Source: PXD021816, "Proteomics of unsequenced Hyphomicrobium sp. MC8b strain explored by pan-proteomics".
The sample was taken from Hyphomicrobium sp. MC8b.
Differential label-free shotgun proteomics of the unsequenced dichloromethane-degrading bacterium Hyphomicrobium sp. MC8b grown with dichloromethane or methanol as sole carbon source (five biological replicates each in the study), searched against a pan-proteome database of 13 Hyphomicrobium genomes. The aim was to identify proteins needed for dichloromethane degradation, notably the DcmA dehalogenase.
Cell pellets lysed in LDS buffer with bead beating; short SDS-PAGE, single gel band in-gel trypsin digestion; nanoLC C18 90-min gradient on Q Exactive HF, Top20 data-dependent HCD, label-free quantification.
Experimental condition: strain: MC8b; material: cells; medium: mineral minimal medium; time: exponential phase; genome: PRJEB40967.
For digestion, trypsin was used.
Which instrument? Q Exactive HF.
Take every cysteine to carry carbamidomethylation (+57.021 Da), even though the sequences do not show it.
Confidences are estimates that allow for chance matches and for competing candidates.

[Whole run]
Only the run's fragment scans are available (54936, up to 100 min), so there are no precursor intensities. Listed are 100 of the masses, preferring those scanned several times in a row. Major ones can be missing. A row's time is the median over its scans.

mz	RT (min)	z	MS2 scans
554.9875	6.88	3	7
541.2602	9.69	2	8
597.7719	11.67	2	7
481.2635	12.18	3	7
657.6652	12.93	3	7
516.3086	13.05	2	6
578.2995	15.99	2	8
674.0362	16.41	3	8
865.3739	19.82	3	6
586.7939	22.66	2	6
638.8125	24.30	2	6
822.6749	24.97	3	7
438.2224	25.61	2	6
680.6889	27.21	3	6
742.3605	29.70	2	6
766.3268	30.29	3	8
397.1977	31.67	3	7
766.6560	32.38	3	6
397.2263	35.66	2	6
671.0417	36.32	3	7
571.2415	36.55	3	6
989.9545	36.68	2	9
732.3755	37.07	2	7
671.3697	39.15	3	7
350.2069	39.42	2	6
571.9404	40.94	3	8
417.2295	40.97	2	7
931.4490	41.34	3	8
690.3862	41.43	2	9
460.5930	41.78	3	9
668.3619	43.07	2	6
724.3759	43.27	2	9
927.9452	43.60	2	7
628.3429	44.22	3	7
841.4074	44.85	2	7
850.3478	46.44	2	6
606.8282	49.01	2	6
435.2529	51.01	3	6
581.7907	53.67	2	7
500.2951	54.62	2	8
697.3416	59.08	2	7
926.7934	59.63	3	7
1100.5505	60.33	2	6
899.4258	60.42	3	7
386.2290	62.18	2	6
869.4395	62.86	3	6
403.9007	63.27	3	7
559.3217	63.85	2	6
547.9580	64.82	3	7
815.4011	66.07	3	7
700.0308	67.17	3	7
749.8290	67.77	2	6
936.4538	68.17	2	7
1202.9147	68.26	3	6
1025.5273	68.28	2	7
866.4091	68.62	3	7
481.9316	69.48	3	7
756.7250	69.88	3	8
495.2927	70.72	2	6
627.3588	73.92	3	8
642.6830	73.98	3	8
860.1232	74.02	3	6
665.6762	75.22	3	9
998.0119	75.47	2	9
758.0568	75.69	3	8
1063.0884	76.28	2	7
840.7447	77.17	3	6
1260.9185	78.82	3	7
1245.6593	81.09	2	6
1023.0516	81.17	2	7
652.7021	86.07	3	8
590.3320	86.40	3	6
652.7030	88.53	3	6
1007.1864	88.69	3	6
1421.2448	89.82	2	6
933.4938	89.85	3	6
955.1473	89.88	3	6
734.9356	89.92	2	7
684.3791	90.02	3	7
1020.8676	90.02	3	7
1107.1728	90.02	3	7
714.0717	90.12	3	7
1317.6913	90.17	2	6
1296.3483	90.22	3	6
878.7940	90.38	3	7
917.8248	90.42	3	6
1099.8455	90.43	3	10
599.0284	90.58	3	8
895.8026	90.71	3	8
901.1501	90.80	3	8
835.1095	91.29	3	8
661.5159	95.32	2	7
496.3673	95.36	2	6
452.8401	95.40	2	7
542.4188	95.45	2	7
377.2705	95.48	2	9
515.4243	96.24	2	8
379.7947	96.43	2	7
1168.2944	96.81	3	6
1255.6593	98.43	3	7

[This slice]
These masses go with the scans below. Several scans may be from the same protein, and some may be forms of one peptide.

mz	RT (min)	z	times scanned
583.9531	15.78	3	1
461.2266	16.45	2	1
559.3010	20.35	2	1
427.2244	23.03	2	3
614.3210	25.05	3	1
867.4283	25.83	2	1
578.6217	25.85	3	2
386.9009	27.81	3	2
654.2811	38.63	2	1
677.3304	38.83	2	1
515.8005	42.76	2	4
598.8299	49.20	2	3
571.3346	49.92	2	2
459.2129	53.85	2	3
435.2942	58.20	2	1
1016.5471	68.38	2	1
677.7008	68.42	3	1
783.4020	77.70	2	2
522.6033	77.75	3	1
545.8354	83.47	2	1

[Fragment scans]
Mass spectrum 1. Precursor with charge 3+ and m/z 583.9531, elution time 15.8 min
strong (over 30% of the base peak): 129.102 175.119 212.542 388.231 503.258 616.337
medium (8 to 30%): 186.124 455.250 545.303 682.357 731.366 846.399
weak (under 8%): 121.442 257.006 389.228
Annotation: [(175.119, "y1 +R"), (388.231, "y4 +AAA"), (503.258, "y5 +D"), (616.337, "y6 +L"), (731.366, "y7 +D"), (846.399, "y8 +D"), (186.124, "b2 +GK")]
Best match: GKLKDM[Oxidation]NTDDLDAAAR
Probability: 45%
Next best: GKLKDM[Oxidation]NTDDIDAAAR, probability 45%
From: Large ribosomal subunit protein uL11 (rplK, A0A1I7NCY0, Hyphomicrobium facile)

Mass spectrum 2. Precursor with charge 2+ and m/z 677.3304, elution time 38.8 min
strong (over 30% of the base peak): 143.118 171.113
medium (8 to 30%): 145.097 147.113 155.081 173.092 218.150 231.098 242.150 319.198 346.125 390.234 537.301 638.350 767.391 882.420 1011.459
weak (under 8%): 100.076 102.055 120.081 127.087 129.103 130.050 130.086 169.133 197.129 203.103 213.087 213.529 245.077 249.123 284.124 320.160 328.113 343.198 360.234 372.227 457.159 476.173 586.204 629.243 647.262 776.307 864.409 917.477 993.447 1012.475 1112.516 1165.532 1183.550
Annotation: [(147.113, "y1 +K"), (218.150, "y2 +A"), (319.198, "y3 +T"), (390.234, "y4 +A"), (537.301, "y5 +F"), (638.350, "y6 +T"), (767.391, "y7 +E"), (882.420, "y8 +D"), (1011.459, "y9 +E"), (1112.516, "y10 +T"), (1183.550, "y11 +A"), (171.113, "b2 +GI"), (242.150, "b3 +A"), (343.198, "b4 +T"), (129.103, "y1-H2O"), (130.086, "y1-NH3"), (372.227, "y4-H2O"), (864.409, "y8-H2O"), (993.447, "y9-H2O"), (1165.532, "y11-H2O"), (143.118, "a2"), (145.097, "AT-CO internal"), (155.081, "AT-H2O internal"), (173.092, "AT internal"), (203.103, "TE-CO internal"), (213.087, "TE-H2O internal"), (231.098, "TE internal"), (245.077, "ED internal"), (249.123, "TF internal"), (320.160, "TFA internal"), (328.113, "TED-H2O internal"), (346.125, "TED internal"), (102.055, "E immonium"), (120.081, "F immonium")]
Best match: GIATEDETFATAK
Probability: 99%
Next best: -
From: 3-hydroxyacyl-CoA dehydrogenase NAD-binding protein (HYPDE_40953, N0B8A9, Hyphomicrobium denitrificans)

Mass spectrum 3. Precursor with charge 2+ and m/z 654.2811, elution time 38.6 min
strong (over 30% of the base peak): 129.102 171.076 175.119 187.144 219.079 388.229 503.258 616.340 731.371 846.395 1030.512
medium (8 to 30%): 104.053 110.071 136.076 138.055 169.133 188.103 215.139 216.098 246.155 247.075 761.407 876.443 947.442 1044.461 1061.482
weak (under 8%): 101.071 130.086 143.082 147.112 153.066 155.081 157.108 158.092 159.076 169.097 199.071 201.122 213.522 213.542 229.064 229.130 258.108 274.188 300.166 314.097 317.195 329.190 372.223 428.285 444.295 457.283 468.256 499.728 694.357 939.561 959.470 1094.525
Annotation: [(175.119, "y1 +R"), (246.155, "y2 +A"), (317.195, "y3 +A"), (388.229, "y4 +A"), (503.258, "y5 +D"), (616.340, "y6 +L"), (731.371, "y7 +D"), (846.395, "y8 +D"), (947.442, "y9 +T"), (1061.482, "y10 +N"), (247.075, "b2 +DM"), (157.108, "y1-H2O"), (158.092, "y1-NH3"), (229.130, "y2-NH3"), (300.166, "y3-NH3"), (1044.461, "y10-NH3"), (229.064, "b2-H2O"), (219.079, "a2"), (143.082, "AA internal"), (188.103, "NT-CO internal"), (216.098, "NT internal"), (258.108, "DAA internal"), (104.053, "M immonium")]
Best match: DMNTDDLDAAAR
Probability: 50%
Next best: DMNTDDIDAAAR, probability 50%
From: Large ribosomal subunit protein uL11 (rplK, A0A1I7NCY0, Hyphomicrobium facile)

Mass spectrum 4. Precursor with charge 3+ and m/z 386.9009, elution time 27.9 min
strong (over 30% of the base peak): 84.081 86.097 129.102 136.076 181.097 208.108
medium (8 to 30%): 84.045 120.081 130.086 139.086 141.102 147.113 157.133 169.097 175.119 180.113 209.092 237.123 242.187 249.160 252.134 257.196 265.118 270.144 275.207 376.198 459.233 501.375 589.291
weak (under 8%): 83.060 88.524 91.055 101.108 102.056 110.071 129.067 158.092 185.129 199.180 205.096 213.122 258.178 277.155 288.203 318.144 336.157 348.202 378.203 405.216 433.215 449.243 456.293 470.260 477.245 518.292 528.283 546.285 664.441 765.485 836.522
Annotation: [(147.113, "y1 +K"), (275.207, "y2 +K"), (501.375, "y4 +LI"), (664.441, "y5 +Y"), (765.485, "y6 +T"), (836.522, "y7 +A"), (129.102, "y1-H2O"), (130.086, "y1-NH3"), (257.196, "y2-H2O"), (258.178, "y2-NH3"), (208.108, "b2-H2O"), (209.092, "b2-NH3"), (376.198, "b4-H2O"), (477.245, "b5-H2O"), (252.134, "PAT-H2O internal"), (270.144, "PAT internal"), (318.144, "ATY-H2O internal"), (336.157, "ATY internal"), (378.203, "TYL internal"), (84.045, "Q-NH3 immonium"), (84.081, "K-NH3 immonium"), (86.097, "L/I immonium"), (101.108, "K immonium"), (136.076, "Y immonium")]
Best match: QPPATYLIKK
Probability: 99%
Next best: -
From: Large ribosomal subunit protein uL11 (rplK, A0A1I7NCY0, Hyphomicrobium facile)

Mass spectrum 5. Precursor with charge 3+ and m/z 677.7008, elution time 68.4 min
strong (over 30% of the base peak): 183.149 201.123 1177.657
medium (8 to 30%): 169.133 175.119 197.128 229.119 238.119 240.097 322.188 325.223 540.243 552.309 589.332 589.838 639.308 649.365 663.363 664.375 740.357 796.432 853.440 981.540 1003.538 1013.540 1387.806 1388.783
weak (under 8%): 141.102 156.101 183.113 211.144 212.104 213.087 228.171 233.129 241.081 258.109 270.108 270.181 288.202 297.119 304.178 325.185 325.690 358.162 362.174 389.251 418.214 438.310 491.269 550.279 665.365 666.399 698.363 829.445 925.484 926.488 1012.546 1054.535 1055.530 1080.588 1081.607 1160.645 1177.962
Annotation: [(175.119, "y1 +R"), (540.243, "y4 +YSD"), (639.308, "y5 +V"), (740.357, "y6 +T"), (853.440, "y7 +I"), (981.540, "y8 +K"), (491.269, "y8 2+"), (1080.588, "y9 +V"), (1177.657, "y10 +P"), (589.332, "y10 2+"), (1387.806, "y12 +PI"), (229.119, "b2 +DL"), (358.162, "b3 +E"), (362.174, "y6-NH3 2+"), (418.214, "y7-H2O 2+"), (1160.645, "b11-H2O"), (201.123, "a2"), (169.133, "PV-CO internal"), (183.149, "PI-CO internal"), (197.128, "PV internal"), (211.144, "PI internal"), (228.171, "VK internal"), (240.097, "EQ-H2O internal"), (258.109, "EQ internal"), (325.223, "PVK internal"), (438.310, "IPVK internal"), (589.838, "y10 2+ 13C")]
Best match: DLEQGTPIPVKITVYSDR
Probability: 90%
Next best: -
From: Large ribosomal subunit protein uL11 (rplK, A0A1I7NCY0, Hyphomicrobium facile)

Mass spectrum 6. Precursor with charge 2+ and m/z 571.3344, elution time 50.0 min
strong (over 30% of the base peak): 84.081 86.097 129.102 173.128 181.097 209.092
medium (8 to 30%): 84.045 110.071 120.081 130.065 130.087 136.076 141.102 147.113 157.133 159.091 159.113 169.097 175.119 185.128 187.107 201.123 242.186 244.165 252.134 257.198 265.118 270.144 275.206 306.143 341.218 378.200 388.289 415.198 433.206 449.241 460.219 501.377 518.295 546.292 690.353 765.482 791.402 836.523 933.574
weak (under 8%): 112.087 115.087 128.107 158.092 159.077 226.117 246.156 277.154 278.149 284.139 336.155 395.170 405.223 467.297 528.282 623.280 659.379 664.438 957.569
Against scan 4, the neutral mass is about 17.03 Da lighter. The peaks in common include that scan's y1, y2, y4, y5, y6 and y7.
Annotation: [(147.113, "y1 +K"), (275.206, "y2 +K"), (388.289, "y3 +I"), (501.377, "y4 +L"), (664.438, "y5 +Y"), (765.482, "y6 +T"), (836.523, "y7 +A"), (933.574, "y8 +P"), (467.297, "y8 2+"), (209.092, "b2 +[Gln->pyro-Glu]-QP"), (306.143, "b3 +P"), (129.102, "y1-H2O"), (130.087, "y1-NH3"), (257.198, "y2-H2O"), (460.219, "b5-H2O"), (623.280, "b6-H2O"), (84.045, "a1"), (181.097, "a2"), (278.149, "a3"), (141.102, "PA-CO internal"), (169.097, "PA internal"), (242.186, "IK internal"), (252.134, "PAT-H2O internal"), (265.118, "TY internal"), (270.144, "PAT internal"), (277.154, "YL internal"), (336.155, "ATY internal"), (378.200, "TYL internal"), (433.206, "PATY internal"), (449.241, "ATYL internal"), (546.292, "PATYL internal"), (659.379, "PATYLI internal"), (84.081, "K-NH3 immonium"), (86.097, "L/I immonium"), (136.076, "Y immonium")]
Best match: [Gln->pyro-Glu]-QPPATYLIKK
Probability: 99%
Next best: -
From: Large ribosomal subunit protein uL11 (rplK, A0A1I7NCY0, Hyphomicrobium facile)

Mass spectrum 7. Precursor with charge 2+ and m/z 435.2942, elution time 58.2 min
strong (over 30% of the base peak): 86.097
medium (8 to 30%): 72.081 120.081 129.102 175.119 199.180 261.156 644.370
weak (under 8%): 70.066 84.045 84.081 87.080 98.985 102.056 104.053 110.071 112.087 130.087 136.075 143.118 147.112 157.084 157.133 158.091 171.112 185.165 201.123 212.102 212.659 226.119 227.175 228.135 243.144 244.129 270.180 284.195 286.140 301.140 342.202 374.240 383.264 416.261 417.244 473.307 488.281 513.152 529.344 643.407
Annotation: [(147.112, "y1 +K"), (261.156, "y2 +N"), (374.240, "y3 +L"), (643.407, "y6 +GVL"), (227.175, "b2 +LI"), (284.195, "b3 +G"), (383.264, "b4 +V"), (129.102, "y1-H2O"), (130.087, "y1-NH3"), (243.144, "y2-H2O"), (244.129, "y2-NH3"), (199.180, "a2"), (143.118, "IG-CO internal"), (171.112, "IG internal"), (228.135, "LN internal"), (270.180, "IGV internal"), (72.081, "V immonium"), (84.081, "K-NH3 immonium"), (86.097, "L/I immonium")]
Best match: LIGVLLNK
Probability: 99%
Next best: -
From: Chromosome partitioning ATPase, Mrp family, contains Fe-S cluster (SAMN04488557_1419, A0A1I7N650, Hyphomicrobium facile)

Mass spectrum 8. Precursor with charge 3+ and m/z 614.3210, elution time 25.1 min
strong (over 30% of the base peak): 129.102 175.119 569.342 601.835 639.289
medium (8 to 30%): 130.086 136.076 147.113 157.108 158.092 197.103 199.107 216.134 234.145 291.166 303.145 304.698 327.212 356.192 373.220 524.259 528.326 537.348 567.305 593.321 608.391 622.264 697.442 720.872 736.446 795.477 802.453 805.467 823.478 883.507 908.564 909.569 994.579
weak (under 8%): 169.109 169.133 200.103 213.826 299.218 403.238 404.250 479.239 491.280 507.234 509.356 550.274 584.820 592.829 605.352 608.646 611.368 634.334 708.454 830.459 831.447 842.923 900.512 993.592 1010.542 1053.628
Annotation: [(175.119, "y1 +R"), (373.220, "y3 +PT"), (569.342, "y5 +PV"), (697.442, "y6 +K"), (883.507, "y8 +GE"), (601.835, "y10 2+ +YR"), (842.923, "y14 2+"), (524.259, "b4"), (639.289, "b5 +D"), (157.108, "y1-H2O"), (158.092, "y1-NH3"), (356.192, "y3-NH3"), (592.829, "y10-H2O 2+"), (593.321, "y10-NH3 2+"), (197.103, "b2-NH3"), (507.234, "b4-NH3"), (622.264, "b5-NH3"), (608.646, "precursor-NH3 3+"), (199.107, "PT internal"), (136.076, "Y immonium")]
Best match: RGFYDYRGEKPVPTR
Probability: 99%
Next best: -
From: 3-hydroxyacyl-CoA dehydrogenase NAD-binding protein (HYPDE_40953, N0B8A9, Hyphomicrobium denitrificans)

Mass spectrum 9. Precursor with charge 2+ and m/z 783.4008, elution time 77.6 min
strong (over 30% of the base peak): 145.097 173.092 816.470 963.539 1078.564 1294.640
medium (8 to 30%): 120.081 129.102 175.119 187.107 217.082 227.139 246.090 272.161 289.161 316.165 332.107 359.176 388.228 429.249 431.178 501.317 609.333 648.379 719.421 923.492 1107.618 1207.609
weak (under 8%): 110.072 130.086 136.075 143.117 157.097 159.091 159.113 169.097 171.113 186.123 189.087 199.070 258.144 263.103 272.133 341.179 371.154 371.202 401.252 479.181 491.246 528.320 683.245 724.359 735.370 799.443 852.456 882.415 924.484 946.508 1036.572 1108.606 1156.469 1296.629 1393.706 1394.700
Annotation: [(175.119, "y1 +R"), (289.161, "y2 +N"), (388.228, "y3 +V"), (501.317, "y4 +I"), (648.379, "y5 +F"), (719.421, "y6 +A"), (816.470, "y7 +P"), (963.539, "y8 +F"), (1078.564, "y9 +D"), (1207.609, "y10 +E"), (1294.640, "y11 +S"), (1393.706, "y12 +V"), (173.092, "b2 +TA"), (272.161, "b3 +V"), (272.133, "y2-NH3"), (371.202, "y3-NH3"), (799.443, "y7-NH3"), (946.508, "y8-NH3"), (724.359, "y13-NH3 2+"), (341.179, "b4-H2O"), (145.097, "a2"), (143.117, "AV-CO internal"), (159.113, "VS-CO internal"), (169.097, "PA internal"), (171.113, "AV internal"), (187.107, "VS internal"), (189.087, "SE-CO internal"), (199.070, "SE-H2O internal"), (217.082, "SE internal"), (258.144, "AVS internal"), (263.103, "DF internal"), (316.165, "FPA internal"), (332.107, "SED internal"), (429.249, "PAFI internal"), (431.178, "VSED internal"), (528.320, "PAFIV internal"), (120.081, "F immonium"), (1394.700, "y12 13C")]
Best match: TAVSEDFPAFIVNR
Probability: 99%
Next best: -
From: a variant or close relative of 3-hydroxyacyl-CoA dehydrogenase NAD-binding protein (HYPDE_40953, N0B8A9, Hyphomicrobium denitrificans)

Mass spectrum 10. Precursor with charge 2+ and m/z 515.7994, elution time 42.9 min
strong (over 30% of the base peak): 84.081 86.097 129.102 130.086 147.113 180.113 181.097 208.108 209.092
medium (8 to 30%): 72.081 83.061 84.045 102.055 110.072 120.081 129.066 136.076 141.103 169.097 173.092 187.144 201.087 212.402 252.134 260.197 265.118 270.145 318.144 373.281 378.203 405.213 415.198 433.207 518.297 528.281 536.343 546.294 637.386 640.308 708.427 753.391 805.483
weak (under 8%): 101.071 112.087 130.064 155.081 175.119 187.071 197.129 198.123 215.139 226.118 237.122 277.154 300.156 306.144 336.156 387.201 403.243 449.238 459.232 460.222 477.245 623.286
Compared with scan 4, the neutral mass is about 128.10 Da lighter. Shared peaks include scan 4's y1. Moved by the same mass: scan 4's y4 to 373.281 (y3 here), y5 to 536.343 (y4 here), y6 to 637.386 (y5 here), y7 to 708.427 (y6 here).
Annotation: [(147.113, "y1 +K"), (260.197, "y2 +I"), (373.281, "y3 +L"), (536.343, "y4 +Y"), (637.386, "y5 +T"), (708.427, "y6 +A"), (805.483, "y7 +P"), (403.243, "y7 2+"), (226.118, "b2 +QP"), (129.102, "y1-H2O"), (130.086, "y1-NH3"), (208.108, "b2-H2O"), (209.092, "b2-NH3"), (306.144, "b3-NH3"), (477.245, "b5-H2O"), (640.308, "b6-H2O"), (753.391, "b7-H2O"), (101.071, "a1"), (198.123, "a2"), (141.103, "PA-CO internal"), (155.081, "AT-H2O internal"), (169.097, "PA internal"), (173.092, "AT internal"), (237.122, "TY-CO internal"), (252.134, "PAT-H2O internal"), (265.118, "TY internal"), (270.145, "PAT internal"), (277.154, "YL internal"), (318.144, "ATY-H2O internal"), (336.156, "ATY internal"), (378.203, "TYL internal"), (433.207, "PATY internal"), (449.238, "ATYL internal"), (546.294, "PATYL internal"), (84.045, "Q-NH3 immonium"), (84.081, "K-NH3 immonium"), (86.097, "L/I immonium"), (136.076, "Y immonium")]
Best match: QPPATYLIK
Probability: 99%
Next best: -
From: Large ribosomal subunit protein uL11 (rplK, A0A1I7NCY0, Hyphomicrobium facile)

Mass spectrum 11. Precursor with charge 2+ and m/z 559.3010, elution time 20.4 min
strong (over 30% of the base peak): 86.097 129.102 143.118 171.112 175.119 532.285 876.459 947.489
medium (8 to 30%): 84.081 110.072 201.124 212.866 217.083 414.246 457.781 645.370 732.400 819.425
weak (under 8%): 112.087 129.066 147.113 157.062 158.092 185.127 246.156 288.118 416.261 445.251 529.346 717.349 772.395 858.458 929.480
Annotation: [(175.119, "y1 +R"), (246.156, "y2 +A"), (445.251, "y4 +QA"), (532.285, "y5 +S"), (645.370, "y6 +L"), (732.400, "y7 +S"), (819.425, "y8 +S"), (876.459, "y9 +G"), (947.489, "y10 +A"), (171.112, "b2 +AV"), (158.092, "y1-NH3"), (929.480, "y10-H2O"), (143.118, "a2"), (129.066, "AG internal"), (201.124, "SL internal"), (86.097, "L/I immonium"), (112.087, "R-NH3 immonium")]
Best match: AVAGSSLSQAAR
Probability: 99%
Next best: -
From: Lipid A ABC exporter family, fused ATPase and inner membrane subunits (HYPDE_35863, N0B5L6, Hyphomicrobium denitrificans)

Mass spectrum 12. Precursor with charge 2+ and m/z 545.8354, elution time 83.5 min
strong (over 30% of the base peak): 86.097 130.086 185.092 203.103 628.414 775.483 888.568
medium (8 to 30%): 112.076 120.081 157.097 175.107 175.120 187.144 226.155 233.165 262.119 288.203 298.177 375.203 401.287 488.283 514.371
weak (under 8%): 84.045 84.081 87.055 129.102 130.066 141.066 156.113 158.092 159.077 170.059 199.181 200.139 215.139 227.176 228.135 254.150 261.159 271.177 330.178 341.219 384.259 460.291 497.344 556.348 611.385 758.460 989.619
Annotation: [(175.120, "y1 +R"), (288.203, "y2 +L"), (401.287, "y3 +L"), (514.371, "y4 +L"), (628.414, "y5 +N"), (775.483, "y6 +F"), (888.568, "y7 +I"), (989.619, "y8 +T"), (203.103, "b2 +TT"), (158.092, "y1-NH3"), (271.177, "y2-NH3"), (384.259, "y3-NH3"), (497.344, "y4-NH3"), (611.385, "y5-NH3"), (758.460, "y6-NH3"), (185.092, "b2-H2O"), (298.177, "b3-H2O"), (175.107, "a2"), (187.144, "TI-CO internal"), (199.181, "LL-CO internal"), (200.139, "NL-CO internal"), (215.139, "TI internal"), (227.176, "LL internal"), (228.135, "NL internal"), (233.165, "IF-CO internal"), (261.159, "IF internal"), (262.119, "FN internal"), (341.219, "NLL internal"), (375.203, "IFN internal"), (86.097, "L/I immonium"), (87.055, "N immonium"), (120.081, "F immonium")]
Best match: TTIFNLLLR
Probability: 99%
Next best: -
From: Lipid A ABC exporter family, fused ATPase and inner membrane subunits (HYPDE_35863, N0B5L6, Hyphomicrobium denitrificans)

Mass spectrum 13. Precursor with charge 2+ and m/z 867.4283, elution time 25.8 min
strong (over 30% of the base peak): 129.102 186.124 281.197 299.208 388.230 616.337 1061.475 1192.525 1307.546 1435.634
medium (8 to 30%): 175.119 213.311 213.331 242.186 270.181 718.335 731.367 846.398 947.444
Annotation: [(175.119, "y1 +R"), (388.230, "y4 +AAA"), (616.337, "y6 +LD"), (731.367, "y7 +D"), (846.398, "y8 +D"), (947.444, "y9 +T"), (1061.475, "y10 +N"), (1192.525, "y11 +M"), (1307.546, "y12 +D"), (1435.634, "y13 +K"), (718.335, "y13 2+"), (186.124, "b2 +GK"), (299.208, "b3 +L"), (281.197, "b3-H2O"), (242.186, "KL internal")]
Best match: GKLKDMNTDDLDAAAR
Probability: 50%
Next best: GKLKDMNTDDIDAAAR, probability 50%
From: Large ribosomal subunit protein uL11 (rplK, A0A1I7NCY0, Hyphomicrobium facile)

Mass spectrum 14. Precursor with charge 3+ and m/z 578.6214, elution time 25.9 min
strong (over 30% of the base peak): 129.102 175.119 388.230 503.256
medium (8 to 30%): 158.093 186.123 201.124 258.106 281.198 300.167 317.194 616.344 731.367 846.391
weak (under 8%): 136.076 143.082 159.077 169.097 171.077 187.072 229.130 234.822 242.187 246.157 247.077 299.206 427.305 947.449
Annotation: [(175.119, "y1 +R"), (246.157, "y2 +A"), (317.194, "y3 +A"), (388.230, "y4 +A"), (503.256, "y5 +D"), (616.344, "y6 +L"), (731.367, "y7 +D"), (846.391, "y8 +D"), (947.449, "y9 +T"), (186.123, "b2 +GK"), (299.206, "b3 +L"), (427.305, "b4 +K"), (158.093, "y1-NH3"), (229.130, "y2-NH3"), (300.167, "y3-NH3"), (169.097, "b2-NH3"), (281.198, "b3-H2O"), (143.082, "AA internal"), (159.077, "DA-CO internal"), (187.072, "DA internal"), (242.187, "KL internal"), (247.077, "DM internal"), (258.106, "DAA internal")]
Best match: GKLKDMNTDDLDAAAR
Probability: 50%
Next best: GKLKDMNTDDIDAAAR, probability 50%
From: Large ribosomal subunit protein uL11 (rplK, A0A1I7NCY0, Hyphomicrobium facile)

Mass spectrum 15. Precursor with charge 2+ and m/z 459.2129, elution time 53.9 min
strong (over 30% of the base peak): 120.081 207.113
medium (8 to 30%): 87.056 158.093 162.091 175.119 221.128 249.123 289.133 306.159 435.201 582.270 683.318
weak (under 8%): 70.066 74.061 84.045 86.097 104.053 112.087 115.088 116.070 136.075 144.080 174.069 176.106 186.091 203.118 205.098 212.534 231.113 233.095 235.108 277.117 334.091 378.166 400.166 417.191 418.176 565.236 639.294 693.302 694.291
Annotation: [(175.119, "y1 +R"), (306.159, "y2 +M"), (435.201, "y3 +E"), (582.270, "y4 +F"), (683.318, "y5 +T"), (235.108, "b2 +SF"), (158.093, "y1-NH3"), (289.133, "y2-NH3"), (417.191, "y3-H2O"), (418.176, "y3-NH3"), (207.113, "a2"), (221.128, "FT-CO internal"), (231.113, "FT-H2O internal"), (249.123, "FT internal"), (277.117, "FE internal"), (378.166, "TFE internal"), (74.061, "T immonium"), (84.045, "E-H2O immonium"), (104.053, "M immonium"), (112.087, "R-NH3 immonium"), (120.081, "F immonium")]
Best match: SFTFEMR
Probability: 99%
Next best: -
From: Large ribosomal subunit protein uL11 (rplK, A0A1I7NCY0, Hyphomicrobium facile)

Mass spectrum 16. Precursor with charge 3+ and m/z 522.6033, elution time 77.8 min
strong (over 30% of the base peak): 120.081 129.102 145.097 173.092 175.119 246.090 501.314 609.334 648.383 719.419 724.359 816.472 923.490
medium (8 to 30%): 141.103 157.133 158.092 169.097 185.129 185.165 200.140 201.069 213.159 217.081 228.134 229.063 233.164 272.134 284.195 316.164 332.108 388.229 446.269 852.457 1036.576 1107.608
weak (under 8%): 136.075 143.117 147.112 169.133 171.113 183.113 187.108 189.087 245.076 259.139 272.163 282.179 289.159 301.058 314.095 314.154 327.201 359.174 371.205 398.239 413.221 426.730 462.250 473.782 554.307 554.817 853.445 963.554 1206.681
Same neutral mass as scan 9, at another charge and at about the same time. The peaks in common include that scan's b3, y1, y2, y3, y4, y5, y6 and y7.
Annotation: [(175.119, "y1 +R"), (289.159, "y2 +N"), (388.229, "y3 +V"), (501.314, "y4 +I"), (648.383, "y5 +F"), (719.419, "y6 +A"), (816.472, "y7 +P"), (173.092, "b2 +TA"), (272.163, "b3 +V"), (158.092, "y1-NH3"), (272.134, "y2-NH3"), (371.205, "y3-NH3"), (724.359, "y13-NH3 2+"), (145.097, "a2"), (141.103, "PA-CO internal"), (143.117, "AV-CO internal"), (169.097, "PA internal"), (171.113, "AV internal"), (185.165, "IV-CO internal"), (187.108, "VS internal"), (189.087, "SE-CO internal"), (213.159, "IV internal"), (217.081, "SE internal"), (245.076, "ED internal"), (316.164, "FPA internal"), (327.201, "IVN internal"), (332.108, "SED internal"), (120.081, "F immonium")]
Best match: TAVSEDFPAFIVNR
Probability: 99%
Next best: -
From: a variant or close relative of 3-hydroxyacyl-CoA dehydrogenase NAD-binding protein (HYPDE_40953, N0B8A9, Hyphomicrobium denitrificans)

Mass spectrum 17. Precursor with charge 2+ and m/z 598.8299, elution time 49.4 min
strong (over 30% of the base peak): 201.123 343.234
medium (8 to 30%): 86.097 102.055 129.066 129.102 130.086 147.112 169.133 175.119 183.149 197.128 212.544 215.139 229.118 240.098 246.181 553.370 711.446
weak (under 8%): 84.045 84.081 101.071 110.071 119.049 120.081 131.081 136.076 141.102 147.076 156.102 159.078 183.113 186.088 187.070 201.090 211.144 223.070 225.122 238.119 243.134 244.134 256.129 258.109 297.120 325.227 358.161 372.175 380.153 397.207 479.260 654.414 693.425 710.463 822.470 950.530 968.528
Compared with scan 5, the neutral mass is about 834.44 Da lighter. The peaks in common include that scan's b2 and b3. Moved by the same mass: scan 5's y12 to 553.370 (y5 here).
Annotation: [(147.112, "y1 +K"), (246.181, "y2 +V"), (343.234, "y3 +P"), (553.370, "y5 +PI"), (654.414, "y6 +T"), (711.446, "y7 +G"), (229.118, "b2 +DL"), (358.161, "b3 +E"), (129.102, "y1-H2O"), (130.086, "y1-NH3"), (693.425, "y7-H2O"), (822.470, "y8-NH3"), (950.530, "y9-H2O"), (201.123, "a2"), (131.081, "GT-CO internal"), (159.078, "GT internal"), (169.133, "PV-CO internal"), (183.149, "PI-CO internal"), (186.088, "QG internal"), (197.128, "PV internal"), (211.144, "PI internal"), (215.139, "LE-CO internal"), (225.122, "LE-H2O internal"), (238.119, "GTP-H2O internal"), (240.098, "EQ-H2O internal"), (243.134, "LE internal"), (256.129, "GTP internal"), (258.109, "EQ internal"), (84.045, "E-H2O immonium"), (84.081, "K-NH3 immonium"), (86.097, "L/I immonium"), (101.071, "Q immonium"), (102.055, "E immonium")]
Best match: DLEQGTPIPVK
Probability: 99%
Next best: -
From: Large ribosomal subunit protein uL11 (rplK, A0A1I7NCY0, Hyphomicrobium facile)

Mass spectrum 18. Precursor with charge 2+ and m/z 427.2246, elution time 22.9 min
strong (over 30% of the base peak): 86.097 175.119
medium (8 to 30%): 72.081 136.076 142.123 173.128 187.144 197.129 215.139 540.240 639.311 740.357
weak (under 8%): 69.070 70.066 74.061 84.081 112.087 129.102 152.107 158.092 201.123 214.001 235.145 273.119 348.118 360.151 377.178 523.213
Relative to scan 5, this peptide measures about 1177.65 Da lighter. Recurring here: that scan's y1, y4, y5 and y6.
Annotation: [(175.119, "y1 +R"), (377.178, "y3 +SD"), (540.240, "y4 +Y"), (639.311, "y5 +V"), (740.357, "y6 +T"), (215.139, "b2 +IT"), (158.092, "y1-NH3"), (273.119, "y2-NH3"), (360.151, "y3-NH3"), (523.213, "y4-NH3"), (197.129, "b2-H2O"), (187.144, "a2"), (173.128, "TV-CO internal"), (201.123, "TV internal"), (72.081, "V immonium"), (74.061, "T immonium"), (86.097, "L/I immonium"), (112.087, "R-NH3 immonium"), (136.076, "Y immonium")]
Best match: ITVYSDR
Probability: 99%
Next best: -
From: Large ribosomal subunit protein uL11 (rplK, A0A1I7NCY0, Hyphomicrobium facile)

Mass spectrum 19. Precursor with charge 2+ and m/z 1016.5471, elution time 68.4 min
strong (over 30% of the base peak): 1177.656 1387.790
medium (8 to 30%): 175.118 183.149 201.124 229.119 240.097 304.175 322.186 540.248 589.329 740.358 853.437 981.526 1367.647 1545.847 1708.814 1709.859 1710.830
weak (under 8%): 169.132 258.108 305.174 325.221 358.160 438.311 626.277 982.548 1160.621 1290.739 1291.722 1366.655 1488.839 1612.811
Annotation: [(175.118, "y1 +R"), (740.358, "y6"), (853.437, "y7 +I"), (981.526, "y8 +K"), (1177.656, "y10 +PV"), (589.329, "y10 2+"), (1290.739, "y11 +I"), (1387.790, "y12 +P"), (1488.839, "y13 +T"), (1545.847, "y14 +G"), (229.119, "b2 +DL"), (358.160, "b3 +E"), (1291.722, "b12"), (626.277, "b6-H2O"), (1160.621, "b11-H2O"), (201.124, "a2"), (240.097, "EQ-H2O internal"), (258.108, "EQ internal"), (325.221, "PVK internal")]
Best match: DLEQGTPIPVKITVYSDR with an M+1 precursor
Probability: 99%
Next best: -
From: Large ribosomal subunit protein uL11 (rplK, A0A1I7NCY0, Hyphomicrobium facile)

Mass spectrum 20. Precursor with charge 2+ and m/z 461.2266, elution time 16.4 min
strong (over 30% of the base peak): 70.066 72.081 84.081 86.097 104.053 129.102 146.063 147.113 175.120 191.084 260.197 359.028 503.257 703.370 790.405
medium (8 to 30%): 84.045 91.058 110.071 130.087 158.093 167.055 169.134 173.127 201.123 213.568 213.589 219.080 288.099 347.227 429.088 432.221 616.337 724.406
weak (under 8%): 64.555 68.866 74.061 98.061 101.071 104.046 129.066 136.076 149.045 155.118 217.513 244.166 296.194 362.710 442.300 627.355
Annotation: [(175.120, "y1 +R"), (432.221, "y3 +QE"), (503.257, "y4 +A"), (616.337, "y5 +L"), (703.370, "y6 +S"), (790.405, "y7 +S"), (219.080, "b2 +MS"), (158.093, "y1-NH3"), (288.099, "b3-H2O"), (191.084, "a2"), (84.045, "E-H2O immonium"), (86.097, "L/I immonium"), (101.071, "Q immonium"), (104.053, "M immonium")]
Best match: MSSLAQER
Probability: 99%
Next best: -

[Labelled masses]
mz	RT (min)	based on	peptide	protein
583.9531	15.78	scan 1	GKLKDM[Oxidation]NTDDLDAAAR (I or L uncertain)	rplK
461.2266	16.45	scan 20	MSSLAQER	-
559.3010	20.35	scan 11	AVAGSSLSQAAR	Lipid A ABC exporter family, fused ATPase and inner membrane subunits (N0B5L6)
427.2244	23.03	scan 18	ITVYSDR	rplK
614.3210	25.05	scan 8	RGFYDYRGEKPVPTR	3-hydroxyacyl-CoA dehydrogenase NAD-binding protein (N0B8A9)
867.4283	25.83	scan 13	GKLKDMNTDDLDAAAR (I or L uncertain)	rplK
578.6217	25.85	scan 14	GKLKDMNTDDLDAAAR (I or L uncertain)	rplK
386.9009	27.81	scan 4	QPPATYLIKK	rplK
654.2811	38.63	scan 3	DMNTDDLDAAAR (I or L uncertain)	rplK
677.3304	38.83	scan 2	GIATEDETFATAK	3-hydroxyacyl-CoA dehydrogenase NAD-binding protein (N0B8A9)
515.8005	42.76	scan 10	QPPATYLIK	rplK
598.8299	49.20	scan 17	DLEQGTPIPVK	rplK
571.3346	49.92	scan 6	[Gln->pyro-Glu]-QPPATYLIKK	rplK
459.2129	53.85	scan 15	SFTFEMR	rplK
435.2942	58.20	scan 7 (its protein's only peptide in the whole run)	LIGVLLNK	Chromosome partitioning ATPase, Mrp family, contains Fe-S cluster (A0A1I7N650) (rests on one peptide)
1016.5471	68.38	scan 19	DLEQGTPIPVKITVYSDR with an M+1 precursor	rplK
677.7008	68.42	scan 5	DLEQGTPIPVKITVYSDR	rplK
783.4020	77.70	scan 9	TAVSEDFPAFIVNR	a variant or close relative of 3-hydroxyacyl-CoA dehydrogenase NAD-binding protein (N0B8A9)
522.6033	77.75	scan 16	TAVSEDFPAFIVNR	a variant or close relative of 3-hydroxyacyl-CoA dehydrogenase NAD-binding protein (N0B8A9)
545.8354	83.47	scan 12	TTIFNLLLR	Lipid A ABC exporter family, fused ATPase and inner membrane subunits (N0B5L6)

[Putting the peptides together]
- Scans 1, 3, 4, 5, 6, 10, 13, 14, 15, 17, 18 and 19: 8 peptides of Large ribosomal subunit protein uL11 (rplK, A0A1I7NCY0, Hyphomicrobium facile). These scans cover residues 48-82 and 118-133 of its 148 residues.
- Scans 2, 8, 9 and 16: 3 peptides of 3-hydroxyacyl-CoA dehydrogenase NAD-binding protein (HYPDE_40953, N0B8A9, Hyphomicrobium denitrificans) or of its close relatives.
- Scans 11 and 12: 2 peptides of Lipid A ABC exporter family, fused ATPase and inner membrane subunits (HYPDE_35863, N0B5L6, Hyphomicrobium denitrificans). These scans cover residues 153-164 and 403-411 of its 605 residues.